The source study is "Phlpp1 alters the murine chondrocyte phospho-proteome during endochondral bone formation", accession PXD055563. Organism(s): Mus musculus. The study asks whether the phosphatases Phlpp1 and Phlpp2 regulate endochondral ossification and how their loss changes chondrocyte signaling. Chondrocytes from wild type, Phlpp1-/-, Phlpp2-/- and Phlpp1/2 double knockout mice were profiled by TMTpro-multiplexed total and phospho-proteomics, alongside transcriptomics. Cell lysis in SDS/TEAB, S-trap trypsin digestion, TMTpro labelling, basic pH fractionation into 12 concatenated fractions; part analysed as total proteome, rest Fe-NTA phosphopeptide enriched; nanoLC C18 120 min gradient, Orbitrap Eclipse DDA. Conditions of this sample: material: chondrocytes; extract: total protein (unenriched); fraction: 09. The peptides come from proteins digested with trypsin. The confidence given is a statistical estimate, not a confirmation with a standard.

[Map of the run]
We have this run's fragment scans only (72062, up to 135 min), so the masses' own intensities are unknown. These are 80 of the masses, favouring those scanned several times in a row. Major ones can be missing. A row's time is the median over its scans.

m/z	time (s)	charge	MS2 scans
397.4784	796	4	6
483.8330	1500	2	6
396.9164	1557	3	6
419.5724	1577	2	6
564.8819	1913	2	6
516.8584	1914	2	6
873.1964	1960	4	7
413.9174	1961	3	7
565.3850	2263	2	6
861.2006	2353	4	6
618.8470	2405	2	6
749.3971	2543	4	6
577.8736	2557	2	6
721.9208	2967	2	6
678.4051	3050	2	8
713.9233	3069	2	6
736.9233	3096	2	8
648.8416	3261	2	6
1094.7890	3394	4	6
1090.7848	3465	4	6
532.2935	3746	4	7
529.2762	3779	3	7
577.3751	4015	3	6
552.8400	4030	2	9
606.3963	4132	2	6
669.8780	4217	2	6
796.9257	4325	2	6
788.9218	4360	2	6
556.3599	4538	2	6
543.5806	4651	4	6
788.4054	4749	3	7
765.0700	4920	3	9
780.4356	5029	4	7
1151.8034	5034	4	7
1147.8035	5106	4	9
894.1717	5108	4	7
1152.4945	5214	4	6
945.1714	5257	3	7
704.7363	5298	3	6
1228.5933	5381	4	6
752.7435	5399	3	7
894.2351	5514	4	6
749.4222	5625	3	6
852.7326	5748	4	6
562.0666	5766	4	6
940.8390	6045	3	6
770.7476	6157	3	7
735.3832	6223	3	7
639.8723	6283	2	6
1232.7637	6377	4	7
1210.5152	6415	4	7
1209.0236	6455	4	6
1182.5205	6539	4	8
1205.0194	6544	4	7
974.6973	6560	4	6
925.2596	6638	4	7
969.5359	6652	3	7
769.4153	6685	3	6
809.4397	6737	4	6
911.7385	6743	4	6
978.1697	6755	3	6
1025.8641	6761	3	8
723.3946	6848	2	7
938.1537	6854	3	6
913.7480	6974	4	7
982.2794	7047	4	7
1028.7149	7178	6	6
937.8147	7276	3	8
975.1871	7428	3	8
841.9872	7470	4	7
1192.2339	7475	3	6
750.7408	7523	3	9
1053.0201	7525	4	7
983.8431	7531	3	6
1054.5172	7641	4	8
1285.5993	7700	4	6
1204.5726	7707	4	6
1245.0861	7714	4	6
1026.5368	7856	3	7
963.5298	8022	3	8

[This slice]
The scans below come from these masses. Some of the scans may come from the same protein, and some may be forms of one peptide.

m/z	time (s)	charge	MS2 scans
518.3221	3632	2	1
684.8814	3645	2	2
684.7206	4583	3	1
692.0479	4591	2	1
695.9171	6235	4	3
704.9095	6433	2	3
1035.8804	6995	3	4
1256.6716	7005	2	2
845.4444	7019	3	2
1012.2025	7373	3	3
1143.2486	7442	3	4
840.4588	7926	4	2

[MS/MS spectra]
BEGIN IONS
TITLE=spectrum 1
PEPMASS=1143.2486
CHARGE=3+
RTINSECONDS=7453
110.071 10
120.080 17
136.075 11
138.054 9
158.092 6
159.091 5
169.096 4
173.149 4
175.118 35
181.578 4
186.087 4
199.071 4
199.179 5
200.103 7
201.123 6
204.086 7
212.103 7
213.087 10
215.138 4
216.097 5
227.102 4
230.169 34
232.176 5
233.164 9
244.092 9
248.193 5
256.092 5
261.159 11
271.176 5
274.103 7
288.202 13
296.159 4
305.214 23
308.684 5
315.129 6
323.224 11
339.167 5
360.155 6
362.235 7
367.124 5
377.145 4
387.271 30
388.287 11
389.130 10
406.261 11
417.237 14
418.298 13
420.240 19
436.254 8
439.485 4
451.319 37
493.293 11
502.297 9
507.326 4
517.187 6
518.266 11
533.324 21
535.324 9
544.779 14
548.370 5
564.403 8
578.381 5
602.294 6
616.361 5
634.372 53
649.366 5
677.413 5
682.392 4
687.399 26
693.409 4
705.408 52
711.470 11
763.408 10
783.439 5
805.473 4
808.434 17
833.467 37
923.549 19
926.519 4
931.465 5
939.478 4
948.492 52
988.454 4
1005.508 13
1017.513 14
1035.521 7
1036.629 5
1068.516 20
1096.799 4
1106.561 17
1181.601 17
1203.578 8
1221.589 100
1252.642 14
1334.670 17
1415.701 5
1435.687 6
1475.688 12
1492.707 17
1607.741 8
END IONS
Leading candidate: [TMTpro]-DITAQDSADIIFLIDGSQNTGNANFDVIR
ID confidence: 99%
From: Collagen alpha-3(VI) chain (Col6a3, E9PWQ3)
Annotated peaks:
- y1, 175.118
- y2, 288.202
- y3, 387.271
- y4, 502.297
- y5, 649.366
- y6, 763.408
- y9, 1005.508
- y13, 1435.687
- y14, 1492.707
- y15, 1607.741
- b1, 420.240
- b2, 533.324
- b3, 634.372
- b4, 705.408
- b5, 833.467
- b6, 948.492
- b7, 1035.521
- b8, 1106.561
- b9, 1221.589
- b10, 1334.670
- y1-NH3, 158.092
- y2-NH3, 271.176
- y10-H2O 2+, 544.779
- y11-NH3 2+, 602.294
- y14-NH3, 1475.688
- b3-H2O, 616.361
- b4-H2O, 687.399
- b6-NH3, 931.465
- b7-H2O, 1017.513
- b9-H2O, 1203.578
- a4, 677.413
- a5, 805.473
- int NA, 186.087
- int AQ, 200.103
- int IT, 215.138
- int SQ, 216.097
- int IF-CO, 233.164
- int QD, 244.092
- int DSA-H2O, 256.092
- int IF, 261.159
- int DSA, 274.103
- int AQD, 315.129
- int NFD, 377.145
- int DSAD, 389.130
- immonium F, 120.080
- intact tag, 305.214

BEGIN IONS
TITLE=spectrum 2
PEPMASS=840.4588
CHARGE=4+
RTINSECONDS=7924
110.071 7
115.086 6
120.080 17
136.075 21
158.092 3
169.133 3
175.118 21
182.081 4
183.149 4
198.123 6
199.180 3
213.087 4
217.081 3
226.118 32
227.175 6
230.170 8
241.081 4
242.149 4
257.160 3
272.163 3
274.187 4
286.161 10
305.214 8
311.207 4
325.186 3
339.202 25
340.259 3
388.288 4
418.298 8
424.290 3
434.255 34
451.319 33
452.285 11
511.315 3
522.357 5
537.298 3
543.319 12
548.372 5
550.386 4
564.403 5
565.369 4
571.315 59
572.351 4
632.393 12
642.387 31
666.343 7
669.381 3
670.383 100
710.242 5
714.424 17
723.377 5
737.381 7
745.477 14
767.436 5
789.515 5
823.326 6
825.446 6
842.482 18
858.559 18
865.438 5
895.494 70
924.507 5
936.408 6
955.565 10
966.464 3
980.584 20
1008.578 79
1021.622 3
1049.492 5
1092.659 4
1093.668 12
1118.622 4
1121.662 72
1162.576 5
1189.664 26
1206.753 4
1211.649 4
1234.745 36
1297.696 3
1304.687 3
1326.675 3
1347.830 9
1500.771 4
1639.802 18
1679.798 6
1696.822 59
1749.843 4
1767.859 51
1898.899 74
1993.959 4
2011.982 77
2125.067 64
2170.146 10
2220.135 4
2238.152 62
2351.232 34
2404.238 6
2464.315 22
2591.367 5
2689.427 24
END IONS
Leading candidate: [TMTpro]-EHVPQLLLLLMAGPSEDAYLQAANALVR with a sodium ion in place of a proton (+21.982 Da); the site is not settled
ID confidence: 90%
From: Collagen alpha-3(VI) chain (Col6a3, E9PWQ3)
Annotated peaks:
- y1, 175.118
- y2, 274.187
- y5, 572.351
- y7, 714.424
- y8, 842.482
- y9, 955.565
- y10, 1118.622
- y11, 1189.664
- y12, 1326.675
- y15, 1639.802
- y16, 1696.822
- y17, 1767.859
- y18, 1898.899
- y19, 2011.982
- y20, 2125.067
- y21, 2238.152
- y22, 2351.232
- y23, 2464.315
- y25, 2689.427
- b1, 434.255
- b2, 571.315
- b2 2+, 286.161
- b3, 670.383
- b4, 767.436
- b5, 895.494
- b6, 1008.578
- b7, 1121.662
- b8, 1234.745
- b9, 1347.830
- b17, 2170.146
- b19, 2404.238
- y1-NH3, 158.092
- y2-NH3, 257.160
- y16-NH3, 1679.798
- y17-H2O, 1749.843
- y19-H2O, 1993.959
- y21-H2O, 2220.135
- a2, 543.319
- a3, 642.387
- a6, 980.584
- a7, 1093.668
- a8, 1206.753
- int PQ-CO, 198.123
- int LL-CO, 199.180
- int SE, 217.081
- int PQ, 226.118
- int LL, 227.175
- int QL, 242.149
- int VPQ, 325.186
- int PQL, 339.202
- int LLL, 340.259
- int PQLL, 452.285
- int PQLLL, 565.369
- immonium H, 110.071
- immonium Y, 136.075
- intact tag, 305.214

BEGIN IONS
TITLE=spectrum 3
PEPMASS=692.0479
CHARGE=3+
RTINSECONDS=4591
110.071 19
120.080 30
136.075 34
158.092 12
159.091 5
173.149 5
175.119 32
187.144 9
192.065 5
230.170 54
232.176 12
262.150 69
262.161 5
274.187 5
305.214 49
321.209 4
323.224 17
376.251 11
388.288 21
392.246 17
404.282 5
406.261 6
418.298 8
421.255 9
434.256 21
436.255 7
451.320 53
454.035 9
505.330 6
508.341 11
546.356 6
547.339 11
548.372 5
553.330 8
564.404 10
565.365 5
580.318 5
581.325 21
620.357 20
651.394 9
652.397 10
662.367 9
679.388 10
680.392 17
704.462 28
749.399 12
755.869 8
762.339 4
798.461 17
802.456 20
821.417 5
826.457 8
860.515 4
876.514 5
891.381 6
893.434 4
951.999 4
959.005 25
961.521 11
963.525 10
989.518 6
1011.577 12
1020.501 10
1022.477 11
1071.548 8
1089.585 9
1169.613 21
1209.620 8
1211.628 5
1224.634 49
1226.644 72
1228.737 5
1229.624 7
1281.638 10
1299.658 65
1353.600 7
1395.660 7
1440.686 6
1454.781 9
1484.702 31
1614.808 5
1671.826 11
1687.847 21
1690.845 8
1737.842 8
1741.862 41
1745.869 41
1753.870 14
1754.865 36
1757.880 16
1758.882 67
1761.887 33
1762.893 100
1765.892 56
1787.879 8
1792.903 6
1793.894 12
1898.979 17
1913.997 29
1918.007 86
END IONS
Leading candidate: [TMTpro]-SLDEVSQPAQELK[TMTpro] and a sodium ion in place of a proton (+21.982 Da), position not fixed by the fragments
ID confidence: 40%
From: Collagen alpha-3(VI) chain (Col6a3, E9PWQ3), if the peptide is right
Annotated peaks:
- y1, 451.320
- y2, 564.404
- y6, 1011.577
- y10, 1454.781
- b1, 392.246
- b2, 505.330
- b3, 620.357
- b4, 749.399
- y4-NH3, 826.457
- intact tag, 305.214

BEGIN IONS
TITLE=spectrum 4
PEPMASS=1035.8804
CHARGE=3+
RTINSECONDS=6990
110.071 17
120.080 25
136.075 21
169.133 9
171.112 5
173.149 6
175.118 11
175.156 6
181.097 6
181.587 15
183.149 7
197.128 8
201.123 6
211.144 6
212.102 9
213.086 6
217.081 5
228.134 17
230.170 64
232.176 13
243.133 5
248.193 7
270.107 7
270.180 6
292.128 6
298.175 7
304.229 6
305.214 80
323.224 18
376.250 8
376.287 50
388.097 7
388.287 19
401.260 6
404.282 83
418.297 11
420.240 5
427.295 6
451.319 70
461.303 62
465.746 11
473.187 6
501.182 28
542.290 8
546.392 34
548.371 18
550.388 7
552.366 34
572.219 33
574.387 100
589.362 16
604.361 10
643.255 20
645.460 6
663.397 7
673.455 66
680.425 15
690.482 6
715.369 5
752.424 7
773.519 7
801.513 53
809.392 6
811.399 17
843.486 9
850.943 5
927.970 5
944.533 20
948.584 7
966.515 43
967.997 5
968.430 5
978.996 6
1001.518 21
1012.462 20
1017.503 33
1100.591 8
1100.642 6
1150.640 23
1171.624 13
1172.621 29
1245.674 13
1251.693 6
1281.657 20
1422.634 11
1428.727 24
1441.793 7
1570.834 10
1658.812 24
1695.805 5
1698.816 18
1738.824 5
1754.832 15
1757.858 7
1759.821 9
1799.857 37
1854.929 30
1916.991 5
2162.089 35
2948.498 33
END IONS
Leading candidate: [TMTpro]-VGLVQFSDTPVTEFSLDTYQTK[TMTpro] + a sodium ion in place of a proton (+21.982 Da) (site open)
ID confidence: 90%
From: Collagen alpha-3(VI) chain (Col6a3, E9PWQ3)
Annotated peaks:
- y1, 451.319
- y2, 552.366
- y3, 680.425
- y4, 843.486
- y5, 944.533
- y8, 1281.657
- y9, 1428.727
- y11, 1658.812
- y13, 1854.929
- y13 2+, 927.970
- b1, 404.282
- b2, 461.303
- b3, 574.387
- b4, 673.455
- b5, 801.513
- b6, 948.584
- b8, 1150.640
- b9, 1251.693
- b17, 2162.089
- y3-NH3, 663.397
- a1, 376.287
- a3, 546.392
- a4, 645.460
- a5, 773.519
- int PV-CO, 169.133
- int GL, 171.112
- int PV, 197.128
- int VT, 201.123
- int DT, 217.081
- int VQ, 228.134
- int GLV, 270.180
- int YQ, 292.128
- int TPV, 298.175
- immonium F, 120.080
- immonium Y, 136.075
- intact tag, 305.214

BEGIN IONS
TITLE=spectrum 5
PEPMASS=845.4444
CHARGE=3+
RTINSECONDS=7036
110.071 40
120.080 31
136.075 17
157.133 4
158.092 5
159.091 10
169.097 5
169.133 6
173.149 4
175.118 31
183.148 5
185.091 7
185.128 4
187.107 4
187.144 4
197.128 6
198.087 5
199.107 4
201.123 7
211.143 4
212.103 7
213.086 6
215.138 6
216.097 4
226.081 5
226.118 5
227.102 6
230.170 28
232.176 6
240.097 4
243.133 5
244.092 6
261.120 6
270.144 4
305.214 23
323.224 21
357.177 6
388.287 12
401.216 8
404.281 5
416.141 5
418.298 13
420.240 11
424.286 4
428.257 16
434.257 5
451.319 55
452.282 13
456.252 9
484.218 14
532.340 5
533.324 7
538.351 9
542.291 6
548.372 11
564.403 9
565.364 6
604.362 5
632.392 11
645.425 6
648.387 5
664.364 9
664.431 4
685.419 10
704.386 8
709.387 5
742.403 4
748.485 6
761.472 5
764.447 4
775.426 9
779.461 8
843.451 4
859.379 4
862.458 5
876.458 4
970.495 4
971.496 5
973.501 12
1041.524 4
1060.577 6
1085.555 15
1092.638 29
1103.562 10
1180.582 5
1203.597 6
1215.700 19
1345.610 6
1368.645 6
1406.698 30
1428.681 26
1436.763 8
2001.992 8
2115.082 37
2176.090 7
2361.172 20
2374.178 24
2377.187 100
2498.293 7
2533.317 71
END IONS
Leading candidate: [TMTpro]-DIVFLVDGSSSLGPSNFNAIR with a sodium ion in place of a proton (+21.982 Da) (unlocalised)
ID confidence: 35%
From: Collagen alpha-3(VI) chain (Col6a3, E9PWQ3), if the peptide is right
Annotated peaks:
- y1, 175.118
- y14, 1406.698
- y19, 2001.992
- y20, 2115.082
- b1, 420.240
- b2, 533.324
- b3, 632.392
- b4, 779.461
- b18, 2176.090
- y1-NH3, 158.092
- y4-NH3, 456.252
- immonium F, 120.080
- intact tag, 305.214

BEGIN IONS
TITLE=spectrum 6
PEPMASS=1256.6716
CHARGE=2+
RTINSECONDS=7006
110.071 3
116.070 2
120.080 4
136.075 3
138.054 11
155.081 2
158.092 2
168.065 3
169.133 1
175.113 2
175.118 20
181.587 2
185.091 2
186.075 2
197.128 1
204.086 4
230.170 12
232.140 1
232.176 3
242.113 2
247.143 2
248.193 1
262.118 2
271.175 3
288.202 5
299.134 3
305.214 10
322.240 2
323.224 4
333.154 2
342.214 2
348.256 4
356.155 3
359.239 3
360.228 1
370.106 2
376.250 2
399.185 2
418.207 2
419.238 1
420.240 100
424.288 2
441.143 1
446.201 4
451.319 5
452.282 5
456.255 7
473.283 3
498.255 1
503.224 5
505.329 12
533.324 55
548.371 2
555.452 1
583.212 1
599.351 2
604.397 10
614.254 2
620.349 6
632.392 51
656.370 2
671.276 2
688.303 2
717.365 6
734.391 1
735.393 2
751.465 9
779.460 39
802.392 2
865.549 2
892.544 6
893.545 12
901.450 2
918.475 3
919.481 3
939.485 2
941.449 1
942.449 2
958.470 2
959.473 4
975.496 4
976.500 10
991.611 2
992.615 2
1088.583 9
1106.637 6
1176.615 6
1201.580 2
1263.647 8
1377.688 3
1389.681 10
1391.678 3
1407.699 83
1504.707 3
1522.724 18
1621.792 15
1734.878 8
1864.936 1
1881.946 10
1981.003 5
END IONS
Leading candidate: [TMTpro]-DIVFLVDGSSSLGPSNFNAIR
ID confidence: 99%
From: Collagen alpha-3(VI) chain (Col6a3, E9PWQ3)
Annotated peaks:
- y1, 175.118
- y2, 288.202
- y3, 359.239
- y4, 473.283
- y5, 620.349
- y6, 734.391
- y8, 918.475
- y9, 975.496
- y10, 1088.583
- b1, 420.240
- b2, 533.324
- b3, 632.392
- b4, 779.460
- b5, 892.544
- b6, 991.611
- b7, 1106.637
- y1-NH3, 158.092
- y2-NH3, 271.175
- y3-NH3, 342.214
- y4-NH3, 456.255
- y6-NH3, 717.365
- y8-NH3, 901.450
- y9-NH3, 958.470
- y14-NH3, 1389.681
- y15-NH3, 1504.707
- y16-NH3 2+, 802.392
- a2, 505.329
- a3, 604.397
- a4, 751.465
- int GP, 155.081
- int PS, 185.091
- int GPS, 242.113
- int VF, 247.143
- int NF, 262.118
- int PSN, 299.134
- int FNA, 333.154
- int GPSN, 356.155
- int IVF, 360.228
- int PSNF, 446.201
- immonium F, 120.080
- intact tag, 305.214
- y8 13C, 919.481
- b6 13C, 992.615

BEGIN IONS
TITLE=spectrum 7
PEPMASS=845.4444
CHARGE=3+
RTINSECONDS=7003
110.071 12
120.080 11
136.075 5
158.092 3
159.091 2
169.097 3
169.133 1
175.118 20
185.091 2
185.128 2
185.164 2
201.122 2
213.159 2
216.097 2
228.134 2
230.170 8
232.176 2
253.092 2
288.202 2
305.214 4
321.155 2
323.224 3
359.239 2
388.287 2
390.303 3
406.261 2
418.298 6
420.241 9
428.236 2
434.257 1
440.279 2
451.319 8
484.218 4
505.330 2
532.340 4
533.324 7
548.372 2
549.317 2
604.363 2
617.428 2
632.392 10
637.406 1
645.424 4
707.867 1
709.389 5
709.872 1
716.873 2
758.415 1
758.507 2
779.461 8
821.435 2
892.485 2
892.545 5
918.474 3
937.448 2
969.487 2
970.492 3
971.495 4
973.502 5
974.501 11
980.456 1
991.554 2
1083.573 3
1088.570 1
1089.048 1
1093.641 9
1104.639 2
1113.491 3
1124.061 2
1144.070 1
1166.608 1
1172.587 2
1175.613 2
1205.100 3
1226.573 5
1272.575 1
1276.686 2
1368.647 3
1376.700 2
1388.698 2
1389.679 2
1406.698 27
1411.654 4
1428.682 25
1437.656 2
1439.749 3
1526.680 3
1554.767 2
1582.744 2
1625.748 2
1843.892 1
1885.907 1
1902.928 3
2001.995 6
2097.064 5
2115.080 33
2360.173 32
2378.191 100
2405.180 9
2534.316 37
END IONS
Compared with scan 6, this peptide measures about 21.98 Da heavier. The peaks in common include scan 6's b2, b3, b4, b5, y1, y2, y3 and y8.
Leading candidate: [TMTpro]-DIVFLVDGSSSLGPSNFNAIR plus a sodium ion in place of a proton (+21.982 Da), site not determined
ID confidence: 90%
From: Collagen alpha-3(VI) chain (Col6a3, E9PWQ3)
Annotated peaks:
- y1, 175.118
- y2, 288.202
- y3, 359.239
- y8, 918.474
- y11, 1175.613
- y14, 1406.698
- y18, 1902.928
- y19, 2001.995
- y20, 2115.080
- b1, 420.241
- b2, 533.324
- b3, 632.392
- b4, 779.461
- b5, 892.545
- y1-NH3, 158.092
- y14-H2O, 1388.698
- y14-NH3, 1389.679
- y15-NH3, 1526.680
- y16-NH3, 1625.748
- y18-NH3, 1885.907
- y20-H2O, 2097.064
- a2, 505.330
- parent, 2534.316
- immonium F, 120.080
- intact tag, 305.214

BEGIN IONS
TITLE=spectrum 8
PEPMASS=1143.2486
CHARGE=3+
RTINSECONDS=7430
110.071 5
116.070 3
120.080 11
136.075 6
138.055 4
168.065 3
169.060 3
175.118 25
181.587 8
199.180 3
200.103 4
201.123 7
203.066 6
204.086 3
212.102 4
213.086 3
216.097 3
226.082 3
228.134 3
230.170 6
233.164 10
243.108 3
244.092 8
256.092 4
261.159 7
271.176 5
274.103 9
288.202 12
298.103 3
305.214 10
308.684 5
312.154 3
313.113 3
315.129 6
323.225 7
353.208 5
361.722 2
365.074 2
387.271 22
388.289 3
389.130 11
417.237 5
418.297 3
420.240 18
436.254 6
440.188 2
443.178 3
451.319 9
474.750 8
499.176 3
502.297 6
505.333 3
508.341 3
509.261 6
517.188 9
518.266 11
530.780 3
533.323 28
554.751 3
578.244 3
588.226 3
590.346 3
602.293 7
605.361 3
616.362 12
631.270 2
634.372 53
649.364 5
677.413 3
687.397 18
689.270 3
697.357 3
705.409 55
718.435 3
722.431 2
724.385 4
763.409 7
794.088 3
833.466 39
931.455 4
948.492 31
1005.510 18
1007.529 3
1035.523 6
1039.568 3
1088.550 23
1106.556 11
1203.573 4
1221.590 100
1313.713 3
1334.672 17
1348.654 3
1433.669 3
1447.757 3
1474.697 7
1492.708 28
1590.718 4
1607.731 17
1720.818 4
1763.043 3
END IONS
The same precursor as scan 1 and at about the same time. The peaks in common include scan 1's y2, y3, y4, y5, y6, y9, y14 and y15.
Leading candidate: [TMTpro]-DITAQDSADIIFLIDGSQNTGNANFDVIR
ID confidence: 99%
From: Collagen alpha-3(VI) chain (Col6a3, E9PWQ3)
Annotated peaks:
- y1, 175.118
- y2, 288.202
- y3, 387.271
- y4, 502.297
- y5, 649.364
- y6, 763.409
- y8 2+, 474.750
- y9, 1005.510
- y12, 1348.654
- y14, 1492.708
- y15, 1607.731
- y16, 1720.818
- b1, 420.240
- b2, 533.323
- b3, 634.372
- b4, 705.409
- b5, 833.466
- b6, 948.492
- b7, 1035.523
- b8, 1106.556
- b9, 1221.590
- b10, 1334.672
- b11, 1447.757
- y2-NH3, 271.176
- y11-NH3 2+, 602.293
- y14-H2O, 1474.697
- y15-NH3, 1590.718
- b3-H2O, 616.362
- b4-H2O, 687.397
- b8-H2O, 1088.550
- b9-H2O, 1203.573
- a2, 505.333
- a4, 677.413
- a7, 1007.529
- int AQ, 200.103
- int DS, 203.066
- int SQ, 216.097
- int IF-CO, 233.164
- int QN, 243.108
- int QD, 244.092
- int DSA-H2O, 256.092
- int IF, 261.159
- int DSA, 274.103
- int AQD, 315.129
- int DSAD, 389.130
- immonium F, 120.080
- intact tag, 305.214

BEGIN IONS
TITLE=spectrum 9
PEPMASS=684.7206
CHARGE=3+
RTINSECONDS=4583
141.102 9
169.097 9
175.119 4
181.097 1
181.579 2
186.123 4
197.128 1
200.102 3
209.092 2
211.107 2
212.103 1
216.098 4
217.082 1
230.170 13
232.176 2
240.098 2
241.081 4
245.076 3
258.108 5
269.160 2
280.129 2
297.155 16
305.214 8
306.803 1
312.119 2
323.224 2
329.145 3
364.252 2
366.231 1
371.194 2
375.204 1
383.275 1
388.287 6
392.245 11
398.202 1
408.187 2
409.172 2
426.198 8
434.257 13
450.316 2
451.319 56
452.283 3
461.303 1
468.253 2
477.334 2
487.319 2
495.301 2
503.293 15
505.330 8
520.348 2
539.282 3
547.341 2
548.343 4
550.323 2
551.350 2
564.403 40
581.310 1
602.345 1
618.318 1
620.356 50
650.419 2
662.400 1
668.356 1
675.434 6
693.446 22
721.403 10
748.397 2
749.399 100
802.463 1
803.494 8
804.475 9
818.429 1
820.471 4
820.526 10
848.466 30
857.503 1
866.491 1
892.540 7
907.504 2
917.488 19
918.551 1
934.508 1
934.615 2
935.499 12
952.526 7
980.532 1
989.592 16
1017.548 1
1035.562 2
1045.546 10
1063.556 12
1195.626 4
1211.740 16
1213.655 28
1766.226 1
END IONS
Leading candidate: [TMTpro]-SLDEVSQPAQELK[TMTpro]
ID confidence: 99%
From: Collagen alpha-3(VI) chain (Col6a3, E9PWQ3)
Annotated peaks:
- y1, 451.319
- y2, 564.403
- y3, 693.446
- y5, 892.540
- y6, 989.592
- y6 2+, 495.301
- b1, 392.245
- b2, 505.330
- b3, 620.356
- b4, 749.399
- b5, 848.466
- b6, 935.499
- b7, 1063.556
- y3-H2O, 675.434
- y4-H2O, 803.494
- y4-NH3, 804.475
- y7-H2O 2+, 550.323
- b2-H2O, 487.319
- b3-H2O, 602.345
- b6-H2O, 917.488
- b7-H2O, 1045.546
- a1, 364.252
- a2, 477.334
- a4, 721.403
- a5, 820.471
- a6, 907.504
- a7, 1035.562
- int PA-CO, 141.102
- int PA, 169.097
- int AQ, 200.102
- int SQ, 216.098
- int DE-CO, 217.082
- int QE-H2O, 240.098
- int DE, 245.076
- int QE, 258.108
- int QPA, 297.155
- int AQE, 329.145
- int QEL, 371.194
- int PAQE, 426.198
- int PAQEL, 539.282
- intact tag, 305.214

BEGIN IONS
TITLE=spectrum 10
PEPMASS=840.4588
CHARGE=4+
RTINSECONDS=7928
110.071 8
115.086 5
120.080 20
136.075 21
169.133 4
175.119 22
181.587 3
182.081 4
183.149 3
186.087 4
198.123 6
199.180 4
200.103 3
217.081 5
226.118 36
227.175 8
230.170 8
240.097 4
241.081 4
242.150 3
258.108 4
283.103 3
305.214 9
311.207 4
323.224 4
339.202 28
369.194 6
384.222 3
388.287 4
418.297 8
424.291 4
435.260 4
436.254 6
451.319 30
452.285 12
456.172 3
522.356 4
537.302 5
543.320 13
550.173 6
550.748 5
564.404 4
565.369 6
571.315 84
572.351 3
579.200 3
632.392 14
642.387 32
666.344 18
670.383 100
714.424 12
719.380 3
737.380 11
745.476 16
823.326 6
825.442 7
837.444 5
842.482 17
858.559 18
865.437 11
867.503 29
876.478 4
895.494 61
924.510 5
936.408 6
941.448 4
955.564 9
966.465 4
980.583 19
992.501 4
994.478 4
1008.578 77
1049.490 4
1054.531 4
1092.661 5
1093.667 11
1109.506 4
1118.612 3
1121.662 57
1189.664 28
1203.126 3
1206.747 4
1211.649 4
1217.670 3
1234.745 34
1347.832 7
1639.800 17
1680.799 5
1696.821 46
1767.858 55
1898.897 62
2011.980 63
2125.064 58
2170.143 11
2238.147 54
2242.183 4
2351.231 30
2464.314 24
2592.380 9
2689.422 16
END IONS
The same precursor as scan 2 and at about the same time. A modification may sit on another residue here, which would move the fragments between the two sites. Recurring here: scan 2's y17, y18, y19, y20, y21, y22, y23 and y25.
Leading candidate: [TMTpro]-EHVPQLLLLLMAGPSEDAYLQAANALVR plus a sodium ion in place of a proton (+21.982 Da), site not determined
ID confidence: 90%
From: Collagen alpha-3(VI) chain (Col6a3, E9PWQ3)
Annotated peaks:
- y1, 175.119
- y5, 572.351
- y7, 714.424
- y8, 842.482
- y9, 955.564
- y11, 1189.664
- y15, 1639.800
- y16, 1696.821
- y17, 1767.858
- y18, 1898.897
- y19, 2011.980
- y20, 2125.064
- y21, 2238.147
- y22, 2351.231
- y23, 2464.314
- y24, 2592.380
- y25, 2689.422
- b2, 571.315
- b3, 670.383
- b4 2+, 384.222
- b5, 895.494
- b6, 1008.578
- b7, 1121.662
- b8, 1234.745
- b9, 1347.832
- b17, 2170.143
- y18-NH3 2+, 941.448
- y20-NH3 2+, 1054.531
- a2, 543.320
- a3, 642.387
- a5, 867.503
- a6, 980.583
- a7, 1093.667
- a8, 1206.747
- int AN, 186.087
- int PQ-CO, 198.123
- int LL-CO, 199.180
- int QA, 200.103
- int PQ, 226.118
- int LL, 227.175
- int QL, 242.150
- int PQL, 339.202
- int PQLL, 452.285
- int PQLLL, 565.369
- immonium H, 110.071
- immonium Y, 136.075
- intact tag, 305.214

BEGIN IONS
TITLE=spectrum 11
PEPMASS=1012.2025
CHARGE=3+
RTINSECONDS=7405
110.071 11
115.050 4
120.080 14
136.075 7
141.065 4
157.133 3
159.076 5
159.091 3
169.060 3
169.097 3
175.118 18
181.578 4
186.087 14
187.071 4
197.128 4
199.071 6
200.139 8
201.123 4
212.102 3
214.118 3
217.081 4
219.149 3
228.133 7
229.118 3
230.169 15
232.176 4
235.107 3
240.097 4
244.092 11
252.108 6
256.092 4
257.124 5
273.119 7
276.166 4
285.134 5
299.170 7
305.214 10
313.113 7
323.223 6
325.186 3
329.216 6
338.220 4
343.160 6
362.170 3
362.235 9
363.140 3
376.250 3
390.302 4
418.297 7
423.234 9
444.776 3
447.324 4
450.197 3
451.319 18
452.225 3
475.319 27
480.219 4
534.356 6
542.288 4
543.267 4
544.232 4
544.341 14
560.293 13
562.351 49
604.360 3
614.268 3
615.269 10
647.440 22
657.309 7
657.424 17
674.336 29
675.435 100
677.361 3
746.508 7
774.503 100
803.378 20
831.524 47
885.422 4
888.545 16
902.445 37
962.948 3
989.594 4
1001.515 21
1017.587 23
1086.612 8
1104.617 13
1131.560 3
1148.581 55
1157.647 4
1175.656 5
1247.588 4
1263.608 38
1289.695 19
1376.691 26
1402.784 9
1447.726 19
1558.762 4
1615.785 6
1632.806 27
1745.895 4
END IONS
Leading candidate: [TMTpro]-GLSLVGGESANIGQALDFVVENHFTR
ID confidence: 99%
From: Collagen alpha-3(VI) chain (Col6a3, E9PWQ3)
Annotated peaks:
- y1, 175.118
- y2, 276.166
- y3, 423.234
- y4, 560.293
- y5, 674.336
- y6, 803.378
- y7, 902.445
- y8, 1001.515
- y9, 1148.581
- y10, 1263.608
- y11, 1376.691
- y12, 1447.726
- y14, 1632.806
- y15, 1745.895
- b1, 362.235
- b2, 475.319
- b3, 562.351
- b4, 675.435
- b5, 774.503
- b6, 831.524
- b7, 888.545
- b8, 1017.587
- b9, 1104.617
- b10, 1175.656
- b11, 1289.695
- b12, 1402.784
- y4-NH3, 543.267
- y5-NH3, 657.309
- y7-NH3, 885.422
- y9-NH3, 1131.560
- y13-NH3, 1558.762
- y14-NH3, 1615.785
- b3-H2O, 544.341
- b4-H2O, 657.424
- b9-H2O, 1086.612
- b10-H2O, 1157.647
- a2, 447.324
- a3, 534.356
- a4, 647.440
- a5, 746.508
- a8, 989.594
- int GG, 115.050
- int SA-H2O, 141.065
- int SA, 159.076
- int GE-H2O, 169.060
- int AN, 186.087
- int GE, 187.071
- int ES-H2O, 199.071
- int NI-CO, 200.139
- int LS, 201.123
- int VGG, 214.118
- int ES, 217.081
- int NI, 228.133
- int LD, 229.118
- int EN, 244.092
- int NH, 252.108
- int GQA, 257.124
- int SAN, 273.119
- int HF, 285.134
- int ANI, 299.170
- int VEN, 343.160
- int DFV, 362.170
- int VENH, 480.219
- immonium H, 110.071
- immonium F, 120.080
- intact tag, 305.214

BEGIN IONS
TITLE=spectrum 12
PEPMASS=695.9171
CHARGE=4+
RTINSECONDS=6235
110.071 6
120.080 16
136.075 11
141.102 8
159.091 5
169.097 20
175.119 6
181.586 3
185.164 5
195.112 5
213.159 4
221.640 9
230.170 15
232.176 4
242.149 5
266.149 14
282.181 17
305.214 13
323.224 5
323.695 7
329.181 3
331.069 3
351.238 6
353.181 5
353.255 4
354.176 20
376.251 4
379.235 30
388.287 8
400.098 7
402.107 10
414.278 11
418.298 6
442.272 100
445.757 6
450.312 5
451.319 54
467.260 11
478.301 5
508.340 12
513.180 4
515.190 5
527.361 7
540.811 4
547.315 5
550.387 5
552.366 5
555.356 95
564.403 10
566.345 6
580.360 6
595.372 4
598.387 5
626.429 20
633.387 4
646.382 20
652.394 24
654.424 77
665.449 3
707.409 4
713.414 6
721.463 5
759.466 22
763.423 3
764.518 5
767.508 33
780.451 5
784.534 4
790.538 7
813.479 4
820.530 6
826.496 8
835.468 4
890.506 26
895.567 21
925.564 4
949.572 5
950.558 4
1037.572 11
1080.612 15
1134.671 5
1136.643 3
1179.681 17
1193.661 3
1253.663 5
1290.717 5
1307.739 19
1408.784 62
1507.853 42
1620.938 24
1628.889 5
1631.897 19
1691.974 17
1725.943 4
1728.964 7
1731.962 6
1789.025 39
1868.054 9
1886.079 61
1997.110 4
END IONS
Leading candidate: [TMTpro]-HIVLQPPAIVTQVMEVNK[TMTpro]R
ID confidence: 99%
From: Collagen alpha-3(VI) chain (Col6a3, E9PWQ3)
Annotated peaks:
- y1, 175.119
- y3, 721.463
- y4, 820.530
- y5, 949.572
- y6, 1080.612
- y6 2+, 540.811
- y7, 1179.681
- y8, 1307.739
- y9, 1408.784
- y10, 1507.853
- y11, 1620.938
- y12, 1691.974
- y13, 1789.025
- y14, 1886.079
- b1, 442.272
- b1 2+, 221.640
- b2, 555.356
- b3, 654.424
- b4, 767.508
- b5, 895.567
- y8-NH3, 1290.717
- y14-H2O, 1868.054
- y15-NH3, 1997.110
- a1, 414.278
- a2, 527.361
- a3, 626.429
- int PA-CO, 141.102
- int PA, 169.097
- int IV-CO, 185.164
- int PP, 195.112
- int IV, 213.159
- int LQ, 242.149
- int PPA, 266.149
- int PAI, 282.181
- int VTQ, 329.181
- int PPAI, 379.235
- int PPAIV, 478.301
- immonium H, 110.071
- intact tag, 305.214

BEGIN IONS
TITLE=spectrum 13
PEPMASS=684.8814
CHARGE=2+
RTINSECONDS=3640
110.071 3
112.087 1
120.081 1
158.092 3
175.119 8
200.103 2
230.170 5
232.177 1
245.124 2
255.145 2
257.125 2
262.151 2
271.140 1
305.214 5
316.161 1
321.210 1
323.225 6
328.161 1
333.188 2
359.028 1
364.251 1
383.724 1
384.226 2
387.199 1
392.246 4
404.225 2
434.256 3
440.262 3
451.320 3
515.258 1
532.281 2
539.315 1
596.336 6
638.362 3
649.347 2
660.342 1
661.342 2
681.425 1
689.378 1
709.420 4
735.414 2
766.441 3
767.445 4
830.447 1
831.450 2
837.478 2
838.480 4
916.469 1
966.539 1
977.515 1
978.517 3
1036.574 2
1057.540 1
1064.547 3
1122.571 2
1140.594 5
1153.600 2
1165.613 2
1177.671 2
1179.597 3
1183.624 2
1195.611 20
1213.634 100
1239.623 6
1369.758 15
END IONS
Leading candidate: [TMTpro]-SFGLGAQAASR
ID confidence: 99%
From: Collagen alpha-3(VI) chain (Col6a3, E9PWQ3)
Annotated peaks:
- y1, 175.119
- y2, 262.151
- y3, 333.188
- y4, 404.225
- y5, 532.281
- y7, 660.342
- y9, 830.447
- y10, 977.515
- b1, 392.246
- b2, 539.315
- b3, 596.336
- b4, 709.420
- b5, 766.441
- b6, 837.478
- b8, 1036.574
- y1-NH3, 158.092
- y2-NH3, 245.124
- y3-NH3, 316.161
- y4-NH3, 387.199
- y5-NH3, 515.258
- a1, 364.251
- a4, 681.425
- immonium R-NH3, 112.087
- immonium F, 120.081
- intact tag, 305.214

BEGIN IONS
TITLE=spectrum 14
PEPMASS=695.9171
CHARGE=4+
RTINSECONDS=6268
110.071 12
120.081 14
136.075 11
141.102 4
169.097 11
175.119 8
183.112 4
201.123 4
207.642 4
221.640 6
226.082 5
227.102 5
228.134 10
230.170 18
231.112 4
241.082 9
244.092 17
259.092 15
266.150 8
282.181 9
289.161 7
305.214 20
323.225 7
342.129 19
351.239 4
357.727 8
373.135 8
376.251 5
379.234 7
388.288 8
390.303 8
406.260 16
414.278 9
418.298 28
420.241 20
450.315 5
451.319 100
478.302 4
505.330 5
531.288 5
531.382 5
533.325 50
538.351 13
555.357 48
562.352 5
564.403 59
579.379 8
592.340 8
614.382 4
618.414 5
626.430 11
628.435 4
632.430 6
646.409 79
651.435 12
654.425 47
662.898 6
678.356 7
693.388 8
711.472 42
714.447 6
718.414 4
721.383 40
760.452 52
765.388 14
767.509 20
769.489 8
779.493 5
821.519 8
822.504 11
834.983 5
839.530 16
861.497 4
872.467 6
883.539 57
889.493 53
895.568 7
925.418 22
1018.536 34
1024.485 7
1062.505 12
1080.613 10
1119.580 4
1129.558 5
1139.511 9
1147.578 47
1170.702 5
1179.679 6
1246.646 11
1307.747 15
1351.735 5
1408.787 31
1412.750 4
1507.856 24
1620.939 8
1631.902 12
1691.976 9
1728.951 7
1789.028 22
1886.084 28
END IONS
The same precursor as scan 12. The peaks in common include scan 12's y7, y8, y9, y10, y11, y12, y13 and y14.
Leading candidate: [TMTpro]-HIVLQPPAIVTQVMEVNK[TMTpro]R
ID confidence: 99%
From: Collagen alpha-3(VI) chain (Col6a3, E9PWQ3)
Annotated peaks:
- y1, 175.119
- y6, 1080.613
- y7, 1179.679
- y8, 1307.747
- y9, 1408.787
- y10, 1507.856
- y11, 1620.939
- y12, 1691.976
- y13, 1789.028
- y14, 1886.084
- b1 2+, 221.640
- b2, 555.357
- b3, 654.425
- b4, 767.509
- b5, 895.568
- a1, 414.278
- a3, 626.430
- int PPA, 266.150
- int PAI, 282.181
- int PPAI, 379.234
- int PPAIV, 478.302
- immonium H, 110.071
- intact tag, 305.214

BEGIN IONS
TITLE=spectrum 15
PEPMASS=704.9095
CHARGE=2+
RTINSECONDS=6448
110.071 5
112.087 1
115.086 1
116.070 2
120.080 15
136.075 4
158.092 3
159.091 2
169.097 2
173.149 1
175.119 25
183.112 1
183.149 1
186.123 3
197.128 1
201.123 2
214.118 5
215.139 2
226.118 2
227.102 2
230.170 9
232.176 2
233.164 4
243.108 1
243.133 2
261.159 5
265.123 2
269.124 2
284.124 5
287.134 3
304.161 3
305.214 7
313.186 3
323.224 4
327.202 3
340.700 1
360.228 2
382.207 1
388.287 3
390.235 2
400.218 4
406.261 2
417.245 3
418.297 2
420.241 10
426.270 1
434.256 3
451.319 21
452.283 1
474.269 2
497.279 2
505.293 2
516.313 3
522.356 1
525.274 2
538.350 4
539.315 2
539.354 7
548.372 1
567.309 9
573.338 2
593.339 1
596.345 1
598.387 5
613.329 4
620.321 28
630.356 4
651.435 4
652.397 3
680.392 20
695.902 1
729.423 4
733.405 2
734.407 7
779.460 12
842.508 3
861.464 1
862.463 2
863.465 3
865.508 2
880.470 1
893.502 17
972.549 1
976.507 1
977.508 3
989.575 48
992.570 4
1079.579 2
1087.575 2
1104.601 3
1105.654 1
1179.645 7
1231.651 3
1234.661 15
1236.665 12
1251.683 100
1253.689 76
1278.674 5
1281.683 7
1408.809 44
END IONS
Leading candidate: [TMTpro]-DFLVNVLER
ID confidence: 99%
From: Collagen alpha-3(VI) chain (Col6a3, E9PWQ3)
Annotated peaks:
- y1, 175.119
- y2, 304.161
- y3, 417.245
- y4, 516.313
- y5, 630.356
- y6, 729.423
- y7, 842.508
- y8, 989.575
- b1, 420.241
- b2, 567.309
- b3, 680.392
- b4, 779.460
- b5, 893.502
- b6, 992.570
- b7, 1105.654
- y1-NH3, 158.092
- y2-NH3, 287.134
- y3-NH3, 400.218
- y5-NH3, 613.329
- y8-NH3, 972.549
- a2, 539.315
- a3, 652.397
- a5, 865.508
- parent-H2O 2+, 695.902
- parent, 1408.809
- int VNV, 313.186
- int LVN, 327.202
- int FLV, 360.228
- int LVNV, 426.270
- int FLVN, 474.269
- immonium R-NH3, 112.087
- immonium F, 120.080
- intact tag, 305.214
Looks chimeric with: [TMTpro]-EADIQNFTSFISK[TMTpro] (3+), giving y1 451.319, b2 505.293, y2 538.350, b3 620.321, y3 651.435, b4 733.405, b5 861.464

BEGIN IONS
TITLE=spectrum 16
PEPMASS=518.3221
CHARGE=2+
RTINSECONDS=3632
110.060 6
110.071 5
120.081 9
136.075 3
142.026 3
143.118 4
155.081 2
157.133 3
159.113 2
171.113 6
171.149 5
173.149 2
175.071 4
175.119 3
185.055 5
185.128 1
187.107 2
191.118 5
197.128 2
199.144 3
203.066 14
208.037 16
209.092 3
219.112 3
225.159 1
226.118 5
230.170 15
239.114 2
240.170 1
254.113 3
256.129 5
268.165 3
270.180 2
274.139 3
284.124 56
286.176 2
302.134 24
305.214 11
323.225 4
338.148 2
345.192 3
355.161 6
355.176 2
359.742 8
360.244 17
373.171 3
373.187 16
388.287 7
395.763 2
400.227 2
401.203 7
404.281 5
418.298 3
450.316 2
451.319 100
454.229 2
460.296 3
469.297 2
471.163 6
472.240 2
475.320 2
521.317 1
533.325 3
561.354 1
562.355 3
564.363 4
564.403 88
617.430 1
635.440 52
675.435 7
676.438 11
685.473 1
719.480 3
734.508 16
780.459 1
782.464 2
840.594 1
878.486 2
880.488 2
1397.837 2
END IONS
Leading candidate: DSVVALK[TMTpro]
ID confidence: 95%
From: Collagen alpha-3(VI) chain (Col6a3, E9PWQ3)
Annotated peaks:
- y1, 451.319
- y2, 564.403
- y3, 635.440
- y4, 734.508
- b2, 203.066
- b3, 302.134
- b4, 401.203
- b5, 472.240
- y3-H2O, 617.430
- b2-H2O, 185.055
- b3-H2O, 284.124
- b5-H2O, 454.229
- a2, 175.071
- a3, 274.139
- int VA-CO, 143.118
- int AL-CO, 157.133
- int SV-CO, 159.113
- int VA, 171.113
- int VV-CO, 171.149
- int AL, 185.128
- int SV, 187.107
- int VV, 199.144
- int SVV-H2O, 268.165
- int VVA, 270.180
- int SVV, 286.176
- intact tag, 305.214

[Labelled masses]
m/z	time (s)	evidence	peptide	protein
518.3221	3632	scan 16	DSVVALK[TMTpro]	Col6a3
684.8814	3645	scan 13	[TMTpro]-SFGLGAQAASR	Col6a3
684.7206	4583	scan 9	[TMTpro]-SLDEVSQPAQELK[TMTpro]	Col6a3
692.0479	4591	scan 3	[TMTpro]-SLDEVSQPAQELK[TMTpro] plus a sodium ion in place of a proton (+21.982 Da), site not determined (only a guess)	Col6a3, if the peptide is right
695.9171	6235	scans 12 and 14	[TMTpro]-HIVLQPPAIVTQVMEVNK[TMTpro]R	Col6a3
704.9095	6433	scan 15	[TMTpro]-DFLVNVLER	Col6a3
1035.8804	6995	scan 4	[TMTpro]-VGLVQFSDTPVTEFSLDTYQTK[TMTpro] with a sodium ion in place of a proton (+21.982 Da) (unlocalised)	Col6a3
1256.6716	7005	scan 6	[TMTpro]-DIVFLVDGSSSLGPSNFNAIR	Col6a3
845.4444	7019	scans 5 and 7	[TMTpro]-DIVFLVDGSSSLGPSNFNAIR with a sodium ion in place of a proton (+21.982 Da); the site is not settled	Col6a3
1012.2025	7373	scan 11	[TMTpro]-GLSLVGGESANIGQALDFVVENHFTR	Col6a3
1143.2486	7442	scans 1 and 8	[TMTpro]-DITAQDSADIIFLIDGSQNTGNANFDVIR	Col6a3
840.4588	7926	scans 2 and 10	[TMTpro]-EHVPQLLLLLMAGPSEDAYLQAANALVR and a sodium ion in place of a proton (+21.982 Da), position not fixed by the fragments	Col6a3

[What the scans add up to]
- Scans 1, 2, 4, 6, 7, 8, 9, 10, 11, 12, 13, 14, 15 and 16: 10 peptides of Collagen alpha-3(VI) chain (Col6a3, E9PWQ3). These scans cover residues 233-270, 310-335, 363-369, 375-385, 425-464, 560-572, 677-698 and 740-767 of its 3284 residues. Scans 3 and 5 may belong here too.